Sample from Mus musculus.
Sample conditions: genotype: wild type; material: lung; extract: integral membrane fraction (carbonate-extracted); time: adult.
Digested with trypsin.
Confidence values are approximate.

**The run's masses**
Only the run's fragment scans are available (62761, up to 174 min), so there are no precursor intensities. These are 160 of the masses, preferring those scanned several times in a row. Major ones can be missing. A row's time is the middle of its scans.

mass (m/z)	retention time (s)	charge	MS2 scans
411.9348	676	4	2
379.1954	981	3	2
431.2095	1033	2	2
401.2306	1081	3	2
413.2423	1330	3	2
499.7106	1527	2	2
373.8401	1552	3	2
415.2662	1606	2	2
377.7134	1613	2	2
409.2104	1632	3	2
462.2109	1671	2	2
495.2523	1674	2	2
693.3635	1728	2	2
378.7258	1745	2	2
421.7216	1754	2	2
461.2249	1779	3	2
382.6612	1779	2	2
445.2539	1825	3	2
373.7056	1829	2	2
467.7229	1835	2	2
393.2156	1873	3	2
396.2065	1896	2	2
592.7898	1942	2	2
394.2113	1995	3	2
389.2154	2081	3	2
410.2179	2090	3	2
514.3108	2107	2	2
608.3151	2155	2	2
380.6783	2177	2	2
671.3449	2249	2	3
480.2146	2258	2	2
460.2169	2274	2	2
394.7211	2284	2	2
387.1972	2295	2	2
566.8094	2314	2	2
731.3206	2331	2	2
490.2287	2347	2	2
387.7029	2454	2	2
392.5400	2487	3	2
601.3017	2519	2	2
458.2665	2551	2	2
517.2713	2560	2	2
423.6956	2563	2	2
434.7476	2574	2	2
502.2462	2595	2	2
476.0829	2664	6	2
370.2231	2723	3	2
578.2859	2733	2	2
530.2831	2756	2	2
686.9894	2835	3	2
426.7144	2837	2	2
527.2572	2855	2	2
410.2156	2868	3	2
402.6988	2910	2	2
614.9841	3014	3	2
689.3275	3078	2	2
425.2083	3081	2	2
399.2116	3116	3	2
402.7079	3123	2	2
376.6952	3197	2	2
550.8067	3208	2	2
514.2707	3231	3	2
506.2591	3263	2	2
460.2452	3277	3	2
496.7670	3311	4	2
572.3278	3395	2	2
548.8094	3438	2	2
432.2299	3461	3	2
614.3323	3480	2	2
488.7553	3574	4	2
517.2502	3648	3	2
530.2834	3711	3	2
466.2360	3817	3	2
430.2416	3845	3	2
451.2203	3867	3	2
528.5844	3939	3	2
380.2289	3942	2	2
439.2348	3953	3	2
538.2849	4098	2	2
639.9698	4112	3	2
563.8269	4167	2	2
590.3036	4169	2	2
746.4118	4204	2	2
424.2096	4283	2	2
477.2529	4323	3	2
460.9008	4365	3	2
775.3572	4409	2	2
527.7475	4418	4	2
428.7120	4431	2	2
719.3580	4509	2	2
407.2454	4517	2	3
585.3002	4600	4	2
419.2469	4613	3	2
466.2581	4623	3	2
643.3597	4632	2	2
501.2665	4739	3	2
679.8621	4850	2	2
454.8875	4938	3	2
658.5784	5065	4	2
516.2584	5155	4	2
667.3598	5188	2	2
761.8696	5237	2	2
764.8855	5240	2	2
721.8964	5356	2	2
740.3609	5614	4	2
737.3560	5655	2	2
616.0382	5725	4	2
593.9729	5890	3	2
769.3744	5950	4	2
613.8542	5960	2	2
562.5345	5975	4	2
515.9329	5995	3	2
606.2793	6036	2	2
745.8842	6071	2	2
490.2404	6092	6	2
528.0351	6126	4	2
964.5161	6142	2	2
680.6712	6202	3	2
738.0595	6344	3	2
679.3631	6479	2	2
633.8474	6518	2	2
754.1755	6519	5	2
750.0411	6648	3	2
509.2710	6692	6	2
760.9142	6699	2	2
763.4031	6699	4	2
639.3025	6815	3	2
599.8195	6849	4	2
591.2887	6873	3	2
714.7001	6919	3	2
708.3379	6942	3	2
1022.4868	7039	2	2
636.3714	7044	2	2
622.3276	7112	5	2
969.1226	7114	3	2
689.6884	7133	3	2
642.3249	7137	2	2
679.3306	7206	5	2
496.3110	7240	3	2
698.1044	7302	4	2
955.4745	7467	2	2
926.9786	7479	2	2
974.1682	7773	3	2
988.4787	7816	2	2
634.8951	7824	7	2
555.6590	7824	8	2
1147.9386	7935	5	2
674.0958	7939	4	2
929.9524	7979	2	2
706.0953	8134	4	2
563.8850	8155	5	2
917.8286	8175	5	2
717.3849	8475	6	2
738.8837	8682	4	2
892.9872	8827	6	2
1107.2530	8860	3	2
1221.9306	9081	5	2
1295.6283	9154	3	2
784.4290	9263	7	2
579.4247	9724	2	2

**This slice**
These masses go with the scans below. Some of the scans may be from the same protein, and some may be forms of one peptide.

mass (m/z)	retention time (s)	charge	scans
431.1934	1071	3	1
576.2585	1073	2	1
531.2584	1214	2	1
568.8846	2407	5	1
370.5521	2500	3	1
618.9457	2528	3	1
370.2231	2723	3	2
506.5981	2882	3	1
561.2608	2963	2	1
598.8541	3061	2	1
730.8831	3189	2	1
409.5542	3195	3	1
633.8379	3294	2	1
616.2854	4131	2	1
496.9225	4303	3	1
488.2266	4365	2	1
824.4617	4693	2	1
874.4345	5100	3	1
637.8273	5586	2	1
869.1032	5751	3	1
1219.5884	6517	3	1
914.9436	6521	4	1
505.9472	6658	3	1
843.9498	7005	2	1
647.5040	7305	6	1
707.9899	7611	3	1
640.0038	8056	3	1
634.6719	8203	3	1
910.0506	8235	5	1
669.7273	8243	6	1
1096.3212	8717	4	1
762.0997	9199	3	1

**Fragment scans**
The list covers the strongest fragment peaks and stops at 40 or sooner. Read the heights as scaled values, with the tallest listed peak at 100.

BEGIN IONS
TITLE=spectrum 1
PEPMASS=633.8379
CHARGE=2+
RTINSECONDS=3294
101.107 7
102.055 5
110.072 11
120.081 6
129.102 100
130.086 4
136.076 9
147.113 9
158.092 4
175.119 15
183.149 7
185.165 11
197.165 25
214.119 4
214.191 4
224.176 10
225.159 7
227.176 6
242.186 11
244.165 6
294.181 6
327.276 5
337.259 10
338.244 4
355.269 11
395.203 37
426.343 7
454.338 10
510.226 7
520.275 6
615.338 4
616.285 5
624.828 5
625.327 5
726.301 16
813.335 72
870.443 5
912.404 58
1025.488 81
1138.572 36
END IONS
Peptide: KLLVSSEDYGR - 99%
Protein: Spectrin alpha chain, non-erythrocytic 1 (Sptan1, P16546)
Identified fragments:
ion	m/z
a(1)	101.107
imm. E	102.055
imm. Y	136.076
y(1)-NH3	158.092
y(1)	175.119
a(2)	214.191
b(2)-H2O	224.176
b(2)-NH3	225.159
internal-LL	227.176
b(2)	242.186
a(3)	327.276
b(3)-H2O	337.259
b(3)-NH3	338.244
b(3)	355.269
y(3)	395.203
a(4)	426.343
b(4)	454.338
y(4)	510.226
p-H2O²⁺	624.828
p-NH3²⁺	625.327
y(6)	726.301
y(7)	813.335
y(8)	912.404
y(9)	1025.488
y(10)	1138.572

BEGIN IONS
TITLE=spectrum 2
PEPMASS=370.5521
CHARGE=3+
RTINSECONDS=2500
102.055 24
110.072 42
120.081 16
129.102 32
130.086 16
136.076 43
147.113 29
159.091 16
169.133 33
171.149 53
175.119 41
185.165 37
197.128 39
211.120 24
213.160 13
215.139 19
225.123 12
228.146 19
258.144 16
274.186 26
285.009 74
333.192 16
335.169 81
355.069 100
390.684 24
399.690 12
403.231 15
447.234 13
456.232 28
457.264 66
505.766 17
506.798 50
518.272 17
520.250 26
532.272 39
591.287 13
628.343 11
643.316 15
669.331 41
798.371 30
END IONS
Peptide: PVLSTPRPSR - 50%
Protein: ATP-binding cassette sub-family D member 1 (Abcd1, P48410), if the peptide is right
Identified fragments:
ion	m/z
a(2)	169.133
y(1)	175.119
b(2)	197.128
y(8)²⁺	457.264
y(9)²⁺	506.798
Further peaks fit a co-eluting peptide: ARYEAANWK, charge 3, m/z 370.19; its peaks: y(1) 147.113, b(2) 228.146, y(2) 333.192, y(3) 447.234, y(4) 518.272, b(4) 520.250, b(5) 591.287

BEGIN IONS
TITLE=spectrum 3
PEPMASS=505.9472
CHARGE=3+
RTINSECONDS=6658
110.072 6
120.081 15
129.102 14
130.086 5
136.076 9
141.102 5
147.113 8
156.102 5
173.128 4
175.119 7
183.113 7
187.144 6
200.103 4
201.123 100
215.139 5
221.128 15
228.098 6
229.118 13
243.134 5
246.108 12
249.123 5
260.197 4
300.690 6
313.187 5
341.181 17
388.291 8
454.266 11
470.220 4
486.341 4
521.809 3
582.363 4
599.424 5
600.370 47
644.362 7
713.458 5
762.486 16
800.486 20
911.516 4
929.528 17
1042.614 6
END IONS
Peptide: DLSGTLESIPDKLK - 99%
Protein: Apolipoprotein C-I (Apoc1, P34928)
Identified fragments:
ion	m/z
y(1)-H2O	129.102
y(1)-NH3	130.086
y(1)	147.113
internal-TL-CO	187.144
a(2)	201.123
internal-TL	215.139
internal-SGT-H2O	228.098
b(2)	229.118
internal-LE	243.134
internal-SGT	246.108
y(2)	260.197
y(5)²⁺	300.690
internal-PDK	341.181
y(3)	388.291
internal-IPDK	454.266
y(9)²⁺	521.809
y(5)-H2O	582.363
y(5)	600.370
y(12)²⁺	644.362
y(6)	713.458
y(7)	800.486
y(8)-H2O	911.516
y(8)	929.528
y(9)	1042.614

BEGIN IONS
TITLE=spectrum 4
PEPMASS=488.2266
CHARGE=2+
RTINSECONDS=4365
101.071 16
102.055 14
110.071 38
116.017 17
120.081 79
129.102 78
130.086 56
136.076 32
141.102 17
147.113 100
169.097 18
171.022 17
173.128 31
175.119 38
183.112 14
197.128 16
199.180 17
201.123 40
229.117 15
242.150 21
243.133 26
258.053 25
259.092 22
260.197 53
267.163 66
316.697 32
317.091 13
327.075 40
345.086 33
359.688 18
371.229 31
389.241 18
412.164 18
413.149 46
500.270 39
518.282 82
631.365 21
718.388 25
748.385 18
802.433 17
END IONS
Peptide: C[Carbamidomethyl]N[Ammonia-loss]SLEEIK - 75%
Protein: Spectrin alpha chain, non-erythrocytic 1 (Sptan1, P16546), if the peptide is right
Identified fragments:
ion	m/z
imm. E	102.055
y(1)-H2O	129.102
y(1)-NH3	130.086
y(1)	147.113
internal-SL-CO	173.128
internal-SL-H2O	183.112
internal-SL	201.123
internal-LE	243.133
b(2)	258.053
internal-EE	259.092
y(2)	260.197
a(3)	317.091
b(3)-H2O	327.075
b(3)	345.086
y(3)-H2O	371.229
y(3)	389.241
y(4)-H2O	500.270
y(4)	518.282
y(5)	631.365

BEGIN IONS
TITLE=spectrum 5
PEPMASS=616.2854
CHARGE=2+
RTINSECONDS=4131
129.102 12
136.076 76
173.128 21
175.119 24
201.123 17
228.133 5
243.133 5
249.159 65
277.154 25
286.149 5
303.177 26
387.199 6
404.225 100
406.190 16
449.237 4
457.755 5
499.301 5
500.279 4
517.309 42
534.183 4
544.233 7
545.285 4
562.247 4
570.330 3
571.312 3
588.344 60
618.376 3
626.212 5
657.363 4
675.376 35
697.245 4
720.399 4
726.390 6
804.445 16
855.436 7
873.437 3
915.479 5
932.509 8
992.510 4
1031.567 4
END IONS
Peptide: YLEC[Trioxidation]SALTQR - 90%
Protein: Ras-related C3 botulinum toxin substrate 1 (Rac1, P63001) (or a close relative)
Identified fragments:
ion	m/z
imm. Y	136.076
y(1)	175.119
internal-LE	243.133
a(2)	249.159
b(2)	277.154
y(2)-NH3	286.149
y(2)	303.177
y(3)-NH3	387.199
y(3)	404.225
y(4)-H2O	499.301
y(4)-NH3	500.279
y(4)	517.309
y(5)-H2O	570.330
y(5)	588.344
b(5)-H2O	626.212
y(6)-H2O	657.363
y(6)	675.376
b(6)-H2O	697.245

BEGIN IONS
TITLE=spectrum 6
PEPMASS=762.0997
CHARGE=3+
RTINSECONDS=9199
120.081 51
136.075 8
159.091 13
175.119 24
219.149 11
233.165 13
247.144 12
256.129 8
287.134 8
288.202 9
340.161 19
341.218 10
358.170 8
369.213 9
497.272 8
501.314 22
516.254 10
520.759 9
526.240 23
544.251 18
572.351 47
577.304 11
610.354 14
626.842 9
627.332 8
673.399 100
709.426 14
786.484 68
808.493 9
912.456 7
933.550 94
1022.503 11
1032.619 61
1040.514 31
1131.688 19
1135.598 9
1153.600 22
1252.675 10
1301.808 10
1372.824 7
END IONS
Peptide: GAGTAWPSAIAGLVVFLTANVLR - 99%
Protein: ATP-binding cassette sub-family D member 1 (Abcd1, P48410)
Identified fragments:
ion	m/z
imm. F	120.081
imm. W	159.091
y(1)	175.119
internal-VF-CO	219.149
internal-VF	247.144
internal-PSA	256.129
b(4)	287.134
y(2)	288.202
b(5)-H2O	340.161
internal-AGLV	341.218
b(5)	358.170
internal-PSAI	369.213
internal-PSAIAG	497.272
y(4)	501.314
a(6)	516.254
b(6)-H2O	526.240
b(6)	544.251
y(5)	572.351
y(6)	673.399
y(7)	786.484
b(10)	912.456
y(8)	933.550
b(12)-H2O	1022.503
y(9)	1032.619
b(12)	1040.514
y(10)	1131.688
b(13)-H2O	1135.598
b(13)	1153.600
b(14)	1252.675
y(13)	1372.824

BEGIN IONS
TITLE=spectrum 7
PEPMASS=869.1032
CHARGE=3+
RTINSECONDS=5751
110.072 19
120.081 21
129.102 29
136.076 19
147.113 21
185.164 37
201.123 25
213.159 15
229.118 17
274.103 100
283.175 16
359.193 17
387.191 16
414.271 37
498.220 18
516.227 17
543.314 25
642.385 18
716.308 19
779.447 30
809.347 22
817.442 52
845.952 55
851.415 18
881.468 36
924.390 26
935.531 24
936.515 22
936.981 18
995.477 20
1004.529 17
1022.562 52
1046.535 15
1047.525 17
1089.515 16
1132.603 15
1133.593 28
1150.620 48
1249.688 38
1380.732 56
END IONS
Peptide: TGDLEEAQAGPGVMVQSGVHVEGPLK - 99%
Protein: ATP-binding cassette sub-family D member 1 (Abcd1, P48410)
Identified fragments:
ion	m/z
imm. H	110.072
y(1)-H2O	129.102
y(1)	147.113
internal-DL-CO	201.123
internal-DL	229.118
b(3)	274.103
a(4)	359.193
b(4)	387.191
y(4)	414.271
b(5)-H2O	498.220
b(5)	516.227
y(5)	543.314
y(6)	642.385
b(7)	716.308
y(7)	779.447
y(16)²⁺	817.442
y(17)²⁺	845.952
y(18)²⁺	881.468
y(9)	935.531
y(19)-NH3²⁺	936.981
y(10)	1022.562
y(11)-H2O	1132.603
y(11)-NH3	1133.593
y(11)	1150.620
y(12)	1249.688
y(13)	1380.732

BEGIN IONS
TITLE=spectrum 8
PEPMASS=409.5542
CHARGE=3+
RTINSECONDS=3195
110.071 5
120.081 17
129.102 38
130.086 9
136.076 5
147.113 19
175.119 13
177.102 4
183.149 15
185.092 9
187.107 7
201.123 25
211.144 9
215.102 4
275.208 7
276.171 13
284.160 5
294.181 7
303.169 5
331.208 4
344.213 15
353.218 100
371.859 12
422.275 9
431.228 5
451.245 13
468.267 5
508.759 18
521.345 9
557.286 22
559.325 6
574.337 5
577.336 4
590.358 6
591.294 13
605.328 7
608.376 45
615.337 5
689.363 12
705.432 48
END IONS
Peptide: IPDEINDRVR - 90%
Protein: Programmed cell death protein 10 (Pdcd10, Q8VE70)
Identified fragments:
ion	m/z
y(1)	175.119
a(2)	183.149
b(2)	211.144
y(9)³⁺	371.859
y(7)²⁺	451.245
y(8)²⁺	508.759
y(9)²⁺	557.286

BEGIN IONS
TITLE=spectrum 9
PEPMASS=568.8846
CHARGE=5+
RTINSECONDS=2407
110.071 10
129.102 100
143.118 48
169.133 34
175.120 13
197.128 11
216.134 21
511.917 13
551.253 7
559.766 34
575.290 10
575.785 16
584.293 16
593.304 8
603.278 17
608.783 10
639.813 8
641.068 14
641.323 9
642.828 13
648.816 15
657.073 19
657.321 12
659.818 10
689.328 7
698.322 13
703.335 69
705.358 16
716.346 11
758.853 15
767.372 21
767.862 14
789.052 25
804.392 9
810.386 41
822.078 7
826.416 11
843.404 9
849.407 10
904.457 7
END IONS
Peptide: SKPVTSRPQSSEM[Oxidation]LEQNVKEEHQR - 90%
Protein: NADH:ubiquinone oxidoreductase core subunit V3 (Ndufv3, Q3U422)
Identified fragments:
ion	m/z
imm. H	110.071
y(1)	175.120
b(2)	216.134
y(9)-H2O²⁺	575.290
y(9)-NH3²⁺	575.785
y(9)²⁺	584.293
y(10)-H2O²⁺	639.813
b(12)²⁺	642.828
y(10)²⁺	648.816
y(5)	698.322
y(11)²⁺	705.358
b(13)²⁺	716.346
y(20)³⁺	810.386
y(6)	826.416
y(13)²⁺	843.404

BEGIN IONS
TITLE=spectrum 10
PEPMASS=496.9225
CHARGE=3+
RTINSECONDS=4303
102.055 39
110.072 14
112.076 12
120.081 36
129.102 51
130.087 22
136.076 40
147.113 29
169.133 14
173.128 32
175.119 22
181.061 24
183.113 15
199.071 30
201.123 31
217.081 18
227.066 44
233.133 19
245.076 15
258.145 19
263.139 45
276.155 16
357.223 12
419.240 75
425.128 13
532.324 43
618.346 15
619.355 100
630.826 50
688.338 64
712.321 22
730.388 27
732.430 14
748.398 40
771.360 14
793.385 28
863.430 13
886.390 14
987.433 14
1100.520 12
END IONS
Peptide: LDLRDDK[Formyl]DTIEK - 30%; LDLRDDKDT[Formyl]IEK - 5%
Localization is not certain.
Protein: Ras-related C3 botulinum toxin substrate 1 (Rac1, P63001) (or a close relative), if the peptide is right
Identified fragments (top candidate):
ion	m/z
imm. E	102.055
y(1)-H2O	129.102
y(1)-NH3	130.087
y(1)	147.113
a(2)	201.123
y(2)-H2O	258.145
y(2)	276.155
y(10)²⁺	630.826
y(11)²⁺	688.338
b(9)	1100.520

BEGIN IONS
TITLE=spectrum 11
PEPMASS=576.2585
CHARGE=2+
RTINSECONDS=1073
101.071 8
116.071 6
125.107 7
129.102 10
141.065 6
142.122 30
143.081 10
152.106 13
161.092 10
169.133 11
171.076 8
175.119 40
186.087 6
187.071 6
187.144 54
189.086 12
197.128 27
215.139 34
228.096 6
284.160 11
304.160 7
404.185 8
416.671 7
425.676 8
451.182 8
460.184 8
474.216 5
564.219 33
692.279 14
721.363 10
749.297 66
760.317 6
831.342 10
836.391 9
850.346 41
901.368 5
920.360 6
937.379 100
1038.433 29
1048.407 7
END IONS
Peptide: LTSTGQC[Carbamidomethyl]NDR - 99%
Protein: Fibrillin-1 (Fbn1, Q61554)
Identified fragments:
ion	m/z
imm. Q	101.071
internal-TS-CO	161.092
internal-TS-H2O	171.076
y(1)	175.119
internal-GQ	186.087
a(2)	187.144
internal-TS	189.086
b(2)-H2O	197.128
b(2)	215.139
b(3)-H2O	284.160
y(3)	404.185
y(7)-H2O²⁺	416.671
y(7)²⁺	425.676
y(8)-H2O²⁺	460.184
y(4)	564.219
y(5)	692.279
y(6)	749.297
y(7)	850.346
y(8)-NH3	920.360
y(8)	937.379
y(9)	1038.433

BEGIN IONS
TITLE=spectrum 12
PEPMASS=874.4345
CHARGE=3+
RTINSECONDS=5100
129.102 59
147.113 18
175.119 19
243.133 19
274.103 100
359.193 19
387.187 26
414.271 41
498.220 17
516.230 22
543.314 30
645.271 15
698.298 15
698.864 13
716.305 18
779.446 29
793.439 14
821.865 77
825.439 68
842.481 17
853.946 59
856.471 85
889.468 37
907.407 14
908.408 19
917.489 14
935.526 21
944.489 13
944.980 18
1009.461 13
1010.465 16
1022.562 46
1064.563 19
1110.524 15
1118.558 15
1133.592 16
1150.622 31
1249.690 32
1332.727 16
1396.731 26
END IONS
Relative to scan 7, this peptide measures about 15.99 Da heavier. Recurring here: scan 7's y(1), y(4), y(5), y(7), y(9), y(10), y(11) and y(12). Shifted by that mass, divided by the ion's charge: that scan's y(13) to 1396.731, y(16)²⁺ to 825.439, y(17)²⁺ to 853.946, y(18)²⁺ to 889.468.
Peptide: TGDLEEAQAGPGVM[Oxidation]VQSGVHVEGPLK - 99%
Protein: ATP-binding cassette sub-family D member 1 (Abcd1, P48410)
Identified fragments:
ion	m/z
y(1)-H2O	129.102
y(1)	147.113
internal-LE	243.133
b(3)	274.103
a(4)	359.193
b(4)	387.187
y(4)	414.271
b(5)-H2O	498.220
b(5)	516.230
y(5)	543.314
b(6)	645.271
b(7)-H2O	698.298
y(13)²⁺	698.864
b(7)	716.305
y(7)	779.446
y(16)-CH4SO²⁺	793.439
y(16)²⁺	825.439
y(17)²⁺	853.946
y(18)²⁺	889.468
y(9)	935.526
y(19)-H2O²⁺	944.489
y(19)-NH3²⁺	944.980
y(10)	1022.562
y(11)-NH3	1133.592
y(11)	1150.622
y(12)	1249.690
y(13)-CH4SO	1332.727
y(13)	1396.731

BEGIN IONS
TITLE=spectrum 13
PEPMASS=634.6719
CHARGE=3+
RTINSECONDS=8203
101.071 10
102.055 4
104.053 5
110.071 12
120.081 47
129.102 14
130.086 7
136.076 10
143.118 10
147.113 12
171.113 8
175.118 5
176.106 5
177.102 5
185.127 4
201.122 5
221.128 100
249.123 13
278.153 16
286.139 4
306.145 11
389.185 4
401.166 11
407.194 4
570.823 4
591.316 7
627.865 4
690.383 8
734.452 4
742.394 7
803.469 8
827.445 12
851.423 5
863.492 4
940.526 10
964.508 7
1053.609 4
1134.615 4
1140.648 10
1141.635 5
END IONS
Peptide: TFGLDDISLHLVALEMK - 99%
Protein: Immunity-related GTPase family M protein 2 (Irgm2, A0A140LIF8)
Identified fragments:
ion	m/z
imm. E	102.055
imm. M	104.053
imm. H	110.071
imm. F	120.081
y(1)-H2O	129.102
y(1)-NH3	130.086
internal-GL-CO	143.118
y(1)	147.113
internal-GL	171.113
internal-AL	185.127
internal-IS	201.122
a(2)	221.128
b(2)	249.123
y(2)	278.153
internal-GLD	286.139
b(3)	306.145
y(3)-H2O	389.185
internal-GLDD	401.166
y(3)	407.194
y(10)²⁺	570.823
y(5)	591.316
y(6)	690.383
y(13)²⁺	742.394
y(7)	803.469
y(15)²⁺	827.445
y(8)	940.526
y(9)	1053.609
y(10)	1140.648

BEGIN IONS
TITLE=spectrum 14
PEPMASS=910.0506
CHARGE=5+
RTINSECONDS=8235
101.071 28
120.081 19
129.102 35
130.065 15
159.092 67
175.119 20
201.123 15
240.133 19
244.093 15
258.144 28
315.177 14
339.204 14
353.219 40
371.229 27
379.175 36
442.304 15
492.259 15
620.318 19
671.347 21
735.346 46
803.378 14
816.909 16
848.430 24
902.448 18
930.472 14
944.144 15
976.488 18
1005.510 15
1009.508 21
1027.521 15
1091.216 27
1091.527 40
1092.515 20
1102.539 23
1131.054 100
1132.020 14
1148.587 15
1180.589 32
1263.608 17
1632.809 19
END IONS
Peptide: KIEDLGAAMEEALILDNKYTEHSTVGLAQQWDQLDQLGM[Oxidation]R - 60%
Protein: Spectrin alpha chain, non-erythrocytic 1 (Sptan1, P16546), if the peptide is right
Identified fragments:
ion	m/z
imm. Q	101.071
imm. W	159.092
y(1)	175.119
y(3)-CH4SO	315.177
b(3)-H2O	353.219
b(3)	371.229
y(3)	379.175
y(4)	492.259
y(5)	620.318
y(6)-CH4SO	671.347
y(6)	735.346
y(7)	848.430
y(8)	976.488
y(9)-CH4SO	1027.521
Further peaks fit a co-eluting peptide: GLSLVGGESANIGQALDFVVENHFTR, charge 3, m/z 910.80; its peaks: b(3) 258.144, y(6) 803.378, y(7) 902.448, y(9) 1148.587, y(10) 1263.608, y(14) 1632.809

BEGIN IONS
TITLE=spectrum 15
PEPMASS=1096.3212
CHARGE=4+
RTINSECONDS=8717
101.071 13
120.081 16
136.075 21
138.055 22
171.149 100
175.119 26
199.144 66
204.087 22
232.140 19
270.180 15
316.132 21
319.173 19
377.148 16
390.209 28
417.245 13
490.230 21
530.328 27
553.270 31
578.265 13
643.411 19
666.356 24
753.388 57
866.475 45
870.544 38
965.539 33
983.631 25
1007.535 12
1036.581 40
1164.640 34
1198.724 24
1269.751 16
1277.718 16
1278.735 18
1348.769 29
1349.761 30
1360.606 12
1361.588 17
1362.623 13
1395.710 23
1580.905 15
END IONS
Peptide: VVANSEEIAFYGGHEVELALLQHSYQDLASQINLILLER - 90%
Protein: ATP-binding cassette sub-family D member 1 (Abcd1, P48410)
Identified fragments:
ion	m/z
imm. Q	101.071
imm. F	120.081
imm. Y	136.075
a(2)	171.149
y(1)	175.119
b(2)	199.144
b(3)	270.180
y(3)	417.245
y(4)	530.328
y(5)	643.411
y(7)	870.544
y(8)	983.631
y(10)	1198.724
y(11)	1269.751

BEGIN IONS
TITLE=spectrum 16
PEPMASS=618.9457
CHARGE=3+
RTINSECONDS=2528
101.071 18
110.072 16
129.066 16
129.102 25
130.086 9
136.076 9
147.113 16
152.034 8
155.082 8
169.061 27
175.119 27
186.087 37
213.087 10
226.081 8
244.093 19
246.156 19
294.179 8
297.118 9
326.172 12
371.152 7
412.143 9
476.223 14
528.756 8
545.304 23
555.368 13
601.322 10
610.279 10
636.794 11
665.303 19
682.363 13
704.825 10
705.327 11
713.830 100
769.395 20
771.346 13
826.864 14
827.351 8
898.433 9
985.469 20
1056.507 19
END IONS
Peptide: GQQDPGSEASESHGLEAR - 99%
Protein: Ras-related protein Rab-44 (Rab44, Q8CB87)
Identified fragments:
ion	m/z
imm. Q	101.071
imm. H	110.072
internal-PG	155.082
b(2)-NH3	169.061
y(1)	175.119
b(2)	186.087
internal-DP	213.087
internal-QD	244.093
y(2)	246.156
b(3)-NH3	297.118
b(4)-NH3	412.143
y(10)²⁺	528.756
y(5)	545.304
y(12)²⁺	636.794
y(13)²⁺	665.303
y(6)	682.363
y(14)-H2O²⁺	704.825
y(14)-H2O²⁺ 13C	705.327
y(14)²⁺	713.830
y(7)	769.395
y(15)²⁺	771.346
y(16)-NH3²⁺	826.864
y(8)	898.433
y(9)	985.469
y(10)	1056.507

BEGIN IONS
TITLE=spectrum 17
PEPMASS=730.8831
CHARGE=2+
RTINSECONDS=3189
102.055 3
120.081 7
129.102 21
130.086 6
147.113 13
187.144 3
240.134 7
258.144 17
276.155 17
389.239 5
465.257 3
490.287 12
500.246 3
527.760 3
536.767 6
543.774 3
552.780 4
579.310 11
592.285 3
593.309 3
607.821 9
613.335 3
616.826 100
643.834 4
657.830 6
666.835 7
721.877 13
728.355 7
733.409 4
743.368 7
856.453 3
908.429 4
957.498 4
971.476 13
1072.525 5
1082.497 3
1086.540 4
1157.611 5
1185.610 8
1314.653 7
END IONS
Peptide: LDLRDDKDTIEK - 99%
Protein: Ras-related C3 botulinum toxin substrate 1 (Rac1, P63001) (or a close relative)
Identified fragments:
ion	m/z
imm. E	102.055
y(1)-H2O	129.102
y(1)-NH3	130.086
y(1)	147.113
y(2)-H2O	258.144
y(2)	276.155
y(3)	389.239
y(4)	490.287
internal-DLRD	500.246
b(9)-H2O²⁺	527.760
b(9)²⁺	536.767
b(10)²⁺	593.309
y(10)-H2O²⁺	607.821
b(5)	613.335
y(10)²⁺	616.826
b(11)²⁺	657.830
p-H2O²⁺	721.877
b(6)	728.355
y(6)	733.409
b(7)	856.453
b(8)	971.476
b(9)	1072.525
a(10)	1157.611
b(10)	1185.610
b(11)	1314.653

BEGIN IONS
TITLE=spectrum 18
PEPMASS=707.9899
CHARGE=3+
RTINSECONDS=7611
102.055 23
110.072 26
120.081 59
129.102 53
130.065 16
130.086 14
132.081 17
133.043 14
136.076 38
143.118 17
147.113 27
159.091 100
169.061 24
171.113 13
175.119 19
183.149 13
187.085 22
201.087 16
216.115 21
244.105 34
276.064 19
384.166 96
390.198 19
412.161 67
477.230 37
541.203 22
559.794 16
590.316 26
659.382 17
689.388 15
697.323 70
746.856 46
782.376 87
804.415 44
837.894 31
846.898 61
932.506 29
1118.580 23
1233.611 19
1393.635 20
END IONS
Peptide: EGGWEAVC[Carbamidomethyl]DWKDVLSGGEK - 99%
Protein: ATP-binding cassette sub-family D member 1 (Abcd1, P48410)
Identified fragments:
ion	m/z
a(1)	102.055
y(1)-H2O	129.102
y(1)-NH3	130.086
imm. C(cam)	133.043
internal-AV-CO	143.118
y(1)	147.113
imm. W	159.091
b(2)-H2O	169.061
internal-AV	171.113
internal-EA	201.087
internal-C[Carbamidomethyl]D	276.064
y(4)	390.198
b(4)-H2O	412.161
y(5)	477.230
b(5)-H2O	541.203
y(10)²⁺	559.794
y(6)	590.316
y(7)	689.388
y(12)²⁺	697.323
y(13)²⁺	746.856
y(14)²⁺	782.376
y(8)	804.415
y(15)-H2O²⁺	837.894
y(15)²⁺	846.898
y(9)	932.506
y(10)	1118.580
y(11)	1233.611
y(12)	1393.635

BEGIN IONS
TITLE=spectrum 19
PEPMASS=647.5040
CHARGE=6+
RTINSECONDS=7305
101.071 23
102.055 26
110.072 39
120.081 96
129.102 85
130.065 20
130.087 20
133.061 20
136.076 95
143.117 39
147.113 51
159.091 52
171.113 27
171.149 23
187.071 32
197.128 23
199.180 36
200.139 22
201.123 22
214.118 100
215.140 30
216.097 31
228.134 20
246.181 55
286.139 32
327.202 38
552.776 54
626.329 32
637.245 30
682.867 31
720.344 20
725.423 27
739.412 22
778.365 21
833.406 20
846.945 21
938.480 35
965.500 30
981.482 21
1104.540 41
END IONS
Peptide: VNIIGEVVDQGSTDLKIDHTGFSPHAAIYSTRPDVK - 60%
Protein: Gamma-adducin (Add3, Q9QYB5), if the peptide is right
Identified fragments:
ion	m/z
imm. Q	101.071
imm. E	102.055
imm. H	110.072
imm. F	120.081
y(1)-H2O	129.102
y(1)-NH3	130.087
imm. Y	136.076
internal-IG-CO	143.117
y(1)	147.113
internal-IG	171.113
internal-GE	187.071
internal-NI-CO	200.139
b(2)	214.118
internal-NI	228.134
y(2)	246.181
internal-GEV	286.139
b(3)	327.202
b(7)	725.423
y(26)³⁺	938.480
y(8)	965.500

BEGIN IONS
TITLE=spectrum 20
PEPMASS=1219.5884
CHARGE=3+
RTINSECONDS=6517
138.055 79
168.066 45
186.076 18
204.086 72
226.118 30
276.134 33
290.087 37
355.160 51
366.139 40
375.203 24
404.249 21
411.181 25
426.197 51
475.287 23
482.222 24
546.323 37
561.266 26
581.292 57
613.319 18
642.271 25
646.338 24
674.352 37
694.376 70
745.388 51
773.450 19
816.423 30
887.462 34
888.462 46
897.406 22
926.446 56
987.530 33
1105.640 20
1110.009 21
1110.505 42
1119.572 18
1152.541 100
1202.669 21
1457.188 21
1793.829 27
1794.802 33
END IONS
Peptide: FQVAVEAPPTDAVLPQEAPADTQEPEPTDTTTYK - 90%
Protein: NADH:ubiquinone oxidoreductase core subunit V3 (Ndufv3, Q3U422)
Identified fragments:
ion	m/z
b(2)	276.134
internal-PQE	355.160
b(3)	375.203
internal-PQEA	426.197
internal-PPTDA	482.222
internal-PPTDAV	581.292
y(5)	613.319
internal-PADTQE	642.271
b(6)	674.352
b(7)	745.388
y(16)²⁺	897.406
y(8)	926.446
y(20)²⁺	1110.009
y(20)²⁺ 13C	1110.505
y(10)	1152.541

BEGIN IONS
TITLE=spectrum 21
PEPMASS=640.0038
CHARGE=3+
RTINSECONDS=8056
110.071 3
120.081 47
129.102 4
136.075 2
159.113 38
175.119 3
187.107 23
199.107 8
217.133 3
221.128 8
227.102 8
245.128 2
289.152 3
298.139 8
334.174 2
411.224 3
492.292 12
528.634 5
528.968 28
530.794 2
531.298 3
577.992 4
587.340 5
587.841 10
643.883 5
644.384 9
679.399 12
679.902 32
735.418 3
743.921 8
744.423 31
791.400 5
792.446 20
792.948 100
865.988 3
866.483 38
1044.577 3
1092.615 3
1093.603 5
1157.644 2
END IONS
Peptide: TFGLDDISLHLVALEM[Oxidation]K - 60%
Protein: Immunity-related GTPase family M protein 2 (Irgm2, A0A140LIF8), if the peptide is right
Identified fragments:
ion	m/z
imm. H	110.071
imm. F	120.081
y(1)-H2O	129.102
a(2)	221.128

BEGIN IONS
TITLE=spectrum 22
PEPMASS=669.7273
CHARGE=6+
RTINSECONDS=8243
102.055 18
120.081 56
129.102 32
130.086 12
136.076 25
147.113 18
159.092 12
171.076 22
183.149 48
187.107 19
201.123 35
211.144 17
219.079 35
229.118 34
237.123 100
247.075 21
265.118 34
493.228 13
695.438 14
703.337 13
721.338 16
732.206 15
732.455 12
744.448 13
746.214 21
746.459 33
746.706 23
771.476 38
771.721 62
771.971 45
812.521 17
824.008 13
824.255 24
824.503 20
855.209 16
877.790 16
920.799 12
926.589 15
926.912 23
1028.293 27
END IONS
Peptide: unknown

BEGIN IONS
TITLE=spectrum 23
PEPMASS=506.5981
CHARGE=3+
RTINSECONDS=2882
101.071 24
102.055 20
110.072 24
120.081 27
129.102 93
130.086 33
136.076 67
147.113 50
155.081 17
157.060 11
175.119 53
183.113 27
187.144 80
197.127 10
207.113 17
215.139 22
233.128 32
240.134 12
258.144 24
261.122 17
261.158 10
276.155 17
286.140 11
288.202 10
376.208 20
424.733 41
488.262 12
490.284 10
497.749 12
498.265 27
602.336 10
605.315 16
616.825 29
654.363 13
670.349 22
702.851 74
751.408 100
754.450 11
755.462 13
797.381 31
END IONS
Against scan 17, this peptide measures about 57.02 Da heavier. Shared peaks include scan 17's y(1), y(2), y(4) and y(10)²⁺. Shifted by that mass: scan 17's b(5) to 670.349.
Peptide: LD[Carbamidomethyl]LRDDKDTIEK - 80%; [Carbamidomethyl]-LDLRDDKDTIEK - 10%
Localization is not certain.
Protein: Ras-related C3 botulinum toxin substrate 1 (Rac1, P63001) (or a close relative)
Identified fragments (top candidate):
ion	m/z
imm. E	102.055
y(1)-H2O	129.102
y(1)-NH3	130.086
y(1)	147.113
a(2)	258.144
y(2)	276.155
b(2)	286.140
y(4)	490.284
y(5)	605.315
y(10)²⁺	616.825
b(5)	670.349
y(11)²⁺	702.851

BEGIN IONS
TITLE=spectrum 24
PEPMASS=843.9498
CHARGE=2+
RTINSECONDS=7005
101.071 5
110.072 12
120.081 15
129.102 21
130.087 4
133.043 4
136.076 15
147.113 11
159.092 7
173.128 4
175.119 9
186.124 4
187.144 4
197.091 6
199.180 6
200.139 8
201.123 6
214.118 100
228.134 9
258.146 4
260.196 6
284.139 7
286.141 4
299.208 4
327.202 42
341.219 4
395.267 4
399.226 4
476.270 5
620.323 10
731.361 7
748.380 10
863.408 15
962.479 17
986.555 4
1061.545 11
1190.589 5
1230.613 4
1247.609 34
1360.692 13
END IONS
Peptide: VNIIGEVVDQGSTDLK - 99%
Protein: Gamma-adducin (Add3, Q9QYB5)
Identified fragments:
ion	m/z
imm. Q	101.071
y(1)-H2O	129.102
y(1)-NH3	130.087
y(1)	147.113
a(2)	186.124
b(2)-NH3	197.091
internal-NI-CO	200.139
b(2)	214.118
internal-NI	228.134
y(2)	260.196
internal-GEV	286.141
a(3)	299.208
b(3)	327.202
internal-NII	341.219
internal-IGEV	399.226
y(4)	476.270
y(6)	620.323
y(7)-NH3	731.361
y(7)	748.380
y(8)	863.408
y(9)	962.479
y(10)	1061.545
y(11)	1190.589
y(12)	1247.609
y(13)	1360.692

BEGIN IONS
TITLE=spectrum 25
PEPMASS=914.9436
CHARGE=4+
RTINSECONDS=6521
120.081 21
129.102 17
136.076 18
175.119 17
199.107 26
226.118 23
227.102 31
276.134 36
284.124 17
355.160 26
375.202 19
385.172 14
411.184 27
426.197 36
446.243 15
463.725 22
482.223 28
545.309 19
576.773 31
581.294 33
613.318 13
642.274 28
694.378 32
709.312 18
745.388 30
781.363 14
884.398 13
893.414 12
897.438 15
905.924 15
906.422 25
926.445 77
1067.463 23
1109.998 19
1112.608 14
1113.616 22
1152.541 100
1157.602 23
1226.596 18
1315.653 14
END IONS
The same neutral mass as scan 20, in a different charge state and at about the same time. Recurring here: scan 20's b(2), b(3), b(7), y(5), y(8), y(10) and y(20)²⁺.
Peptide: FQVAVEAPPTDAVLPQEAPADTQEPEPTDTTTYK - 90%
Protein: NADH:ubiquinone oxidoreductase core subunit V3 (Ndufv3, Q3U422)
Identified fragments:
ion	m/z
imm. F	120.081
y(1)-H2O	129.102
imm. Y	136.076
internal-PT	199.107
internal-PQ	226.118
internal-EP	227.102
b(2)	276.134
internal-PAD	284.124
internal-PQE	355.160
b(3)	375.202
internal-PTDA	385.172
internal-PPTD	411.184
internal-PQEA	426.197
b(4)	446.243
y(8)²⁺	463.725
internal-PPTDA	482.223
b(5)	545.309
y(10)²⁺	576.773
internal-PPTDAV	581.294
y(5)	613.318
internal-PADTQE	642.274
b(7)	745.388
y(8)	926.445
y(20)²⁺	1109.998
y(10)	1152.541
b(12)	1226.596

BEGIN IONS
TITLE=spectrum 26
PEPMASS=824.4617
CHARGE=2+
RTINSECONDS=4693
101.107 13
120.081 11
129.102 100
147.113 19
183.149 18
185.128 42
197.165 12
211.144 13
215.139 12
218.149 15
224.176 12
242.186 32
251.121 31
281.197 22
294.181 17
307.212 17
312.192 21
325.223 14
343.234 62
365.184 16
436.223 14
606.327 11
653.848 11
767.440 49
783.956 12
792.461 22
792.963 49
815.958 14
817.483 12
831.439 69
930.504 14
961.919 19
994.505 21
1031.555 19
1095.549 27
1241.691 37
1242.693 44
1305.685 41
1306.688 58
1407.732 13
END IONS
Peptide: KLTPITYPQGLAM[Oxidation]AK - 99%
Protein: Ras-related C3 botulinum toxin substrate 1 (Rac1, P63001)
Identified fragments:
ion	m/z
a(1)	101.107
y(1)-H2O	129.102
y(1)	147.113
y(2)	218.149
b(2)-H2O	224.176
b(2)	242.186
internal-LTP-H2O	294.181
internal-LTP	312.192
b(3)-H2O	325.223
b(3)	343.234
y(3)	365.184
y(4)	436.223
y(6)	606.327
y(8)-CH4SO	767.440
p-CH4SO²⁺	792.461
b(7)	817.483
y(8)	831.439
y(9)-CH4SO	930.504
y(9)	994.505
y(10)-CH4SO	1031.555
y(10)	1095.549
y(12)-CH4SO	1241.691
y(12)-CH4SO 13C	1242.693
y(12)	1305.685
y(12) 13C	1306.688

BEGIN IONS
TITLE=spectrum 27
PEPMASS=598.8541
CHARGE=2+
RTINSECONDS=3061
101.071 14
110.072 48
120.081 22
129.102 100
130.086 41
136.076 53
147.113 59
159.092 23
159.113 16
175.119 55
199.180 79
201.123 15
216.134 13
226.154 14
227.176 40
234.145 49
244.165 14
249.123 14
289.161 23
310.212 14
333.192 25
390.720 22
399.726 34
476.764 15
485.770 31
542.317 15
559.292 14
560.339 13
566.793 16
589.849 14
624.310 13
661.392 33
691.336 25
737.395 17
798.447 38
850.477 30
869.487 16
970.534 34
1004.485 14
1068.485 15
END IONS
Peptide: LLTAHTAAALSK - 99%
Protein: NADH:ubiquinone oxidoreductase core subunit V3 (Ndufv3, Q3U422)
Identified fragments:
ion	m/z
imm. H	110.072
y(1)-H2O	129.102
y(1)-NH3	130.086
y(1)	147.113
a(2)	199.180
internal-LS	201.123
y(2)-H2O	216.134
b(2)	227.176
y(2)	234.145
b(3)-H2O	310.212
y(8)-H2O²⁺	390.720
y(8)²⁺	399.726
y(10)-H2O²⁺	476.764
y(10)²⁺	485.770
y(11)²⁺	542.317
y(6)	560.339
p-H2O²⁺	589.849
y(7)	661.392
y(8)	798.447
b(9)	850.477
y(9)	869.487
y(10)	970.534

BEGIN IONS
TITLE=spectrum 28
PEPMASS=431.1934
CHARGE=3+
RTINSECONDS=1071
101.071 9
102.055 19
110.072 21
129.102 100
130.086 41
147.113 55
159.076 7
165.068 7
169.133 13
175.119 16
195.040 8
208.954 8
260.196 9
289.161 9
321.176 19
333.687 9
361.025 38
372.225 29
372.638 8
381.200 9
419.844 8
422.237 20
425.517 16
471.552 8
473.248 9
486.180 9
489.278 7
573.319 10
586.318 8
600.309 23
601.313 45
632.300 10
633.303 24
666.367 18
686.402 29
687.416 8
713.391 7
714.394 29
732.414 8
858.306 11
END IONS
Peptide: N[Ammonia-loss]NHHEENISSK - 35%; NN[Ammonia-loss]HHEENISSK - 35%
Localization is not certain.
Protein: Spectrin alpha chain, non-erythrocytic 1 (Sptan1, P16546), if the peptide is right
Identified fragments (top candidate):
ion	m/z
imm. E	102.055
imm. H	110.072
y(1)-H2O	129.102
y(1)-NH3	130.086
y(1)	147.113
b(2)-NH3	195.040
y(3)	321.176
b(6)²⁺	372.638
p-NH3³⁺	425.517
b(4)	486.180
b(7)	858.306

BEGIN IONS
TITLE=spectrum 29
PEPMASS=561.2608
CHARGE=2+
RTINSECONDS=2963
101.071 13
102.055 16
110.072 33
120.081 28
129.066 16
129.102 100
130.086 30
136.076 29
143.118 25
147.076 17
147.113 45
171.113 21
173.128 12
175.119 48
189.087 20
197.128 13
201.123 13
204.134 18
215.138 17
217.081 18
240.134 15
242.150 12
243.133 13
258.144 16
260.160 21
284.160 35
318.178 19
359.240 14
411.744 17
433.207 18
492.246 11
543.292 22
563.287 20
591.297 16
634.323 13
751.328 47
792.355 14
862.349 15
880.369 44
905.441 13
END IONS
Peptide: AGLEC[Carbamidomethyl]SDIEK - 99%
Protein: Kalirin (Kalrn, A2CG49)
Identified fragments:
ion	m/z
a(2)	101.071
imm. E	102.055
b(2)	129.066
y(1)-H2O	129.102
y(1)-NH3	130.086
y(1)	147.113
b(3)	242.150
y(2)-H2O	258.144
y(5)	591.297
y(6)	751.328
y(7)	880.369

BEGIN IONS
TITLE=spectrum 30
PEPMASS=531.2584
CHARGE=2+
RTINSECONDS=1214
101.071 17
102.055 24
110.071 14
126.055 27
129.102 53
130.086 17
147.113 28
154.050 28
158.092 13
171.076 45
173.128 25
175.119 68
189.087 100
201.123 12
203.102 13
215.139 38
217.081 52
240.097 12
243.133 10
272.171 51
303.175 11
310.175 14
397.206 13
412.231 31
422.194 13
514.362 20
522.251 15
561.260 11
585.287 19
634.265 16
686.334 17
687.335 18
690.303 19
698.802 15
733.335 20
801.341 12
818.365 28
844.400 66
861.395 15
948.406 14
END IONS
Peptide: VTQVDNEEK - 99%
Protein: Nuclear envelope integral membrane protein 1 (Nemp1, Q6ZQE4)
Identified fragments:
ion	m/z
imm. Q	101.071
imm. E	102.055
y(1)-H2O	129.102
y(1)-NH3	130.086
y(1)	147.113
a(2)	173.128
b(2)	201.123
y(7)-H2O²⁺	422.194
p-H2O²⁺	522.251
y(5)	634.265
y(6)	733.335
y(7)	861.395

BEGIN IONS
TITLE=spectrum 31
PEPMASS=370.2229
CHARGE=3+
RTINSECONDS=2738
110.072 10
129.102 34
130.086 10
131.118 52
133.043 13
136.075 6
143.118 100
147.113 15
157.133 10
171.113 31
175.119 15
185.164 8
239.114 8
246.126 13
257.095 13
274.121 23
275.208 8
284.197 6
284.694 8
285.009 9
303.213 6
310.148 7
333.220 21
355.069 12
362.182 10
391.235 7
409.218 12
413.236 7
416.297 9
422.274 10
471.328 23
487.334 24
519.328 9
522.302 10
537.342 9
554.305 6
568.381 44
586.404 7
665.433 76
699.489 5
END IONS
Peptide: AVLC[Carbamidomethyl]PPPVKK - 99%
Protein: Ras-related C3 botulinum toxin substrate 1 (Rac1, P63001) (or a close relative)
Identified fragments:
ion	m/z
y(1)-H2O	129.102
y(1)-NH3	130.086
imm. C(cam)	133.043
a(2)	143.118
y(1)	147.113
b(2)	171.113
internal-LC[Carbamidomethyl]-CO	246.126
internal-LC[Carbamidomethyl]	274.121
y(2)	275.208
b(3)	284.197
y(5)²⁺	284.694
y(6)²⁺	333.220
internal-PPPV	391.235
y(7)²⁺	413.236
internal-PPVK	422.274
y(4)	471.328
internal-PPPVK	519.328
y(5)	568.381
y(6)	665.433

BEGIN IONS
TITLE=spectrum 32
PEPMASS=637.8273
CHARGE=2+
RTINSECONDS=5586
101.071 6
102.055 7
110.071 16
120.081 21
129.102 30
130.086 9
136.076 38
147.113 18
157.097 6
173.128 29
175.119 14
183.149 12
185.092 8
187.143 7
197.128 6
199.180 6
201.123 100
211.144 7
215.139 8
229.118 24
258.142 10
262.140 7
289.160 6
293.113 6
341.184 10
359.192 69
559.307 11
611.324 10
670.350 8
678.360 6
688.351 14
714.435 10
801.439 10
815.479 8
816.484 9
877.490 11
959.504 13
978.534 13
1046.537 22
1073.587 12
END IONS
Against scan 3, the neutral mass is about 241.18 Da lighter. Shared peaks include scan 3's b(2) and y(1). Moved by the same mass: that scan's y(5) to 359.192 (y(3) here), y(7) to 559.307 (y(5) here), y(8) to 688.351 (y(6) here), y(9) to 801.439 (y(7) here).
Peptide: DLSGTLESIPDK - 99%
Protein: Apolipoprotein C-I (Apoc1, P34928)
Identified fragments:
ion	m/z
imm. E	102.055
y(1)-H2O	129.102
y(1)-NH3	130.086
y(1)	147.113
internal-IP-CO	183.149
internal-TL-CO	187.143
internal-TL-H2O	197.128
a(2)	201.123
internal-IP	211.144
internal-TL	215.139
b(2)	229.118
internal-LSG	258.142
y(2)	262.140
y(3)-H2O	341.184
y(3)	359.192
y(5)	559.307
y(6)	688.351
y(7)	801.439
y(9)	959.504
y(10)	1046.537

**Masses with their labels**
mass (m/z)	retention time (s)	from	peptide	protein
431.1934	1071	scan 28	N[Ammonia-loss]NHHEENISSK (only a guess)	Sptan1, if the peptide is right
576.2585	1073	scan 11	LTSTGQC[Carbamidomethyl]NDR	Fbn1
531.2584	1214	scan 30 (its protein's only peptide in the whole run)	VTQVDNEEK	Nemp1 (rests on one peptide)
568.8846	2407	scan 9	SKPVTSRPQSSEM[Oxidation]LEQNVKEEHQR	Ndufv3
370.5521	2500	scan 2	PVLSTPRPSR (uncertain)	Abcd1, if the peptide is right
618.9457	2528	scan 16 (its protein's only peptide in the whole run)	GQQDPGSEASESHGLEAR	Rab44 (rests on one peptide)
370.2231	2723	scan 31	AVLC[Carbamidomethyl]PPPVKK	Rac1 (or a close relative)
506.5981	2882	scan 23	LD[Carbamidomethyl]LRDDKDTIEK (site uncertain)	Rac1 (or a close relative)
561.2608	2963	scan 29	AGLEC[Carbamidomethyl]SDIEK	Kalrn
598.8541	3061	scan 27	LLTAHTAAALSK	Ndufv3
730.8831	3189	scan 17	LDLRDDKDTIEK	Rac1 (or a close relative)
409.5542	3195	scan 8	IPDEINDRVR	Pdcd10
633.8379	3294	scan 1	KLLVSSEDYGR	Sptan1
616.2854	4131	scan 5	YLEC[Trioxidation]SALTQR	Rac1 (or a close relative)
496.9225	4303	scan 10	LDLRDDK[Formyl]DTIEK (only a guess)	Rac1 (or a close relative), if the peptide is right
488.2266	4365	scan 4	C[Carbamidomethyl]N[Ammonia-loss]SLEEIK (uncertain)	Sptan1, if the peptide is right
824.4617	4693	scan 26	KLTPITYPQGLAM[Oxidation]AK	Rac1
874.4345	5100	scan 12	TGDLEEAQAGPGVM[Oxidation]VQSGVHVEGPLK	Abcd1
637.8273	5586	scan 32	DLSGTLESIPDK	Apoc1
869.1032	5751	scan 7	TGDLEEAQAGPGVMVQSGVHVEGPLK	Abcd1
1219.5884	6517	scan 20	FQVAVEAPPTDAVLPQEAPADTQEPEPTDTTTYK	Ndufv3
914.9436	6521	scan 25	FQVAVEAPPTDAVLPQEAPADTQEPEPTDTTTYK	Ndufv3
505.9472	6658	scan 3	DLSGTLESIPDKLK	Apoc1
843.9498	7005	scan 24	VNIIGEVVDQGSTDLK	Add3
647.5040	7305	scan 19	VNIIGEVVDQGSTDLKIDHTGFSPHAAIYSTRPDVK (uncertain)	Add3, if the peptide is right
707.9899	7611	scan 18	EGGWEAVC[Carbamidomethyl]DWKDVLSGGEK	Abcd1
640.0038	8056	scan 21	TFGLDDISLHLVALEM[Oxidation]K (uncertain)	Irgm2, if the peptide is right
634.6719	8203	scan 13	TFGLDDISLHLVALEMK	Irgm2
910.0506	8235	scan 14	KIEDLGAAMEEALILDNKYTEHSTVGLAQQWDQLDQLGM[Oxidation]R (uncertain)	Sptan1, if the peptide is right
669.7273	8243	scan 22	unassigned	-
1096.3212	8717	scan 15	VVANSEEIAFYGGHEVELALLQHSYQDLASQINLILLER	Abcd1
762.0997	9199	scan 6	GAGTAWPSAIAGLVVFLTANVLR	Abcd1

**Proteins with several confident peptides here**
- Scans 3 and 32: 2 peptides of Apolipoprotein C-I (Apoc1, P34928). These scans cover residues 29-42 of its 88 residues.
- Scans 5, 17, 23, 26 and 31: 4 peptides of Ras-related C3 botulinum toxin substrate 1 (Rac1, P63001). These scans cover residues 117-128, 133-147, 154-163 and 175-184 of its 192 residues. 3 of the peptides could also come from a close relative. Scan 10 may belong here too.
- Scans 6, 7, 12, 15 and 18: 4 peptides of ATP-binding cassette sub-family D member 1 (Abcd1, P48410). These scans cover residues 237-259, 286-324, 437-462 and 592-610 of its 736 residues. Scan 2 may belong here too.
- Scans 9, 20, 25 and 27: 3 peptides of NADH:ubiquinone oxidoreductase core subunit V3 (Ndufv3, Q3U422). These scans cover residues 67-78, 244-267 and 399-432 of its 468 residues.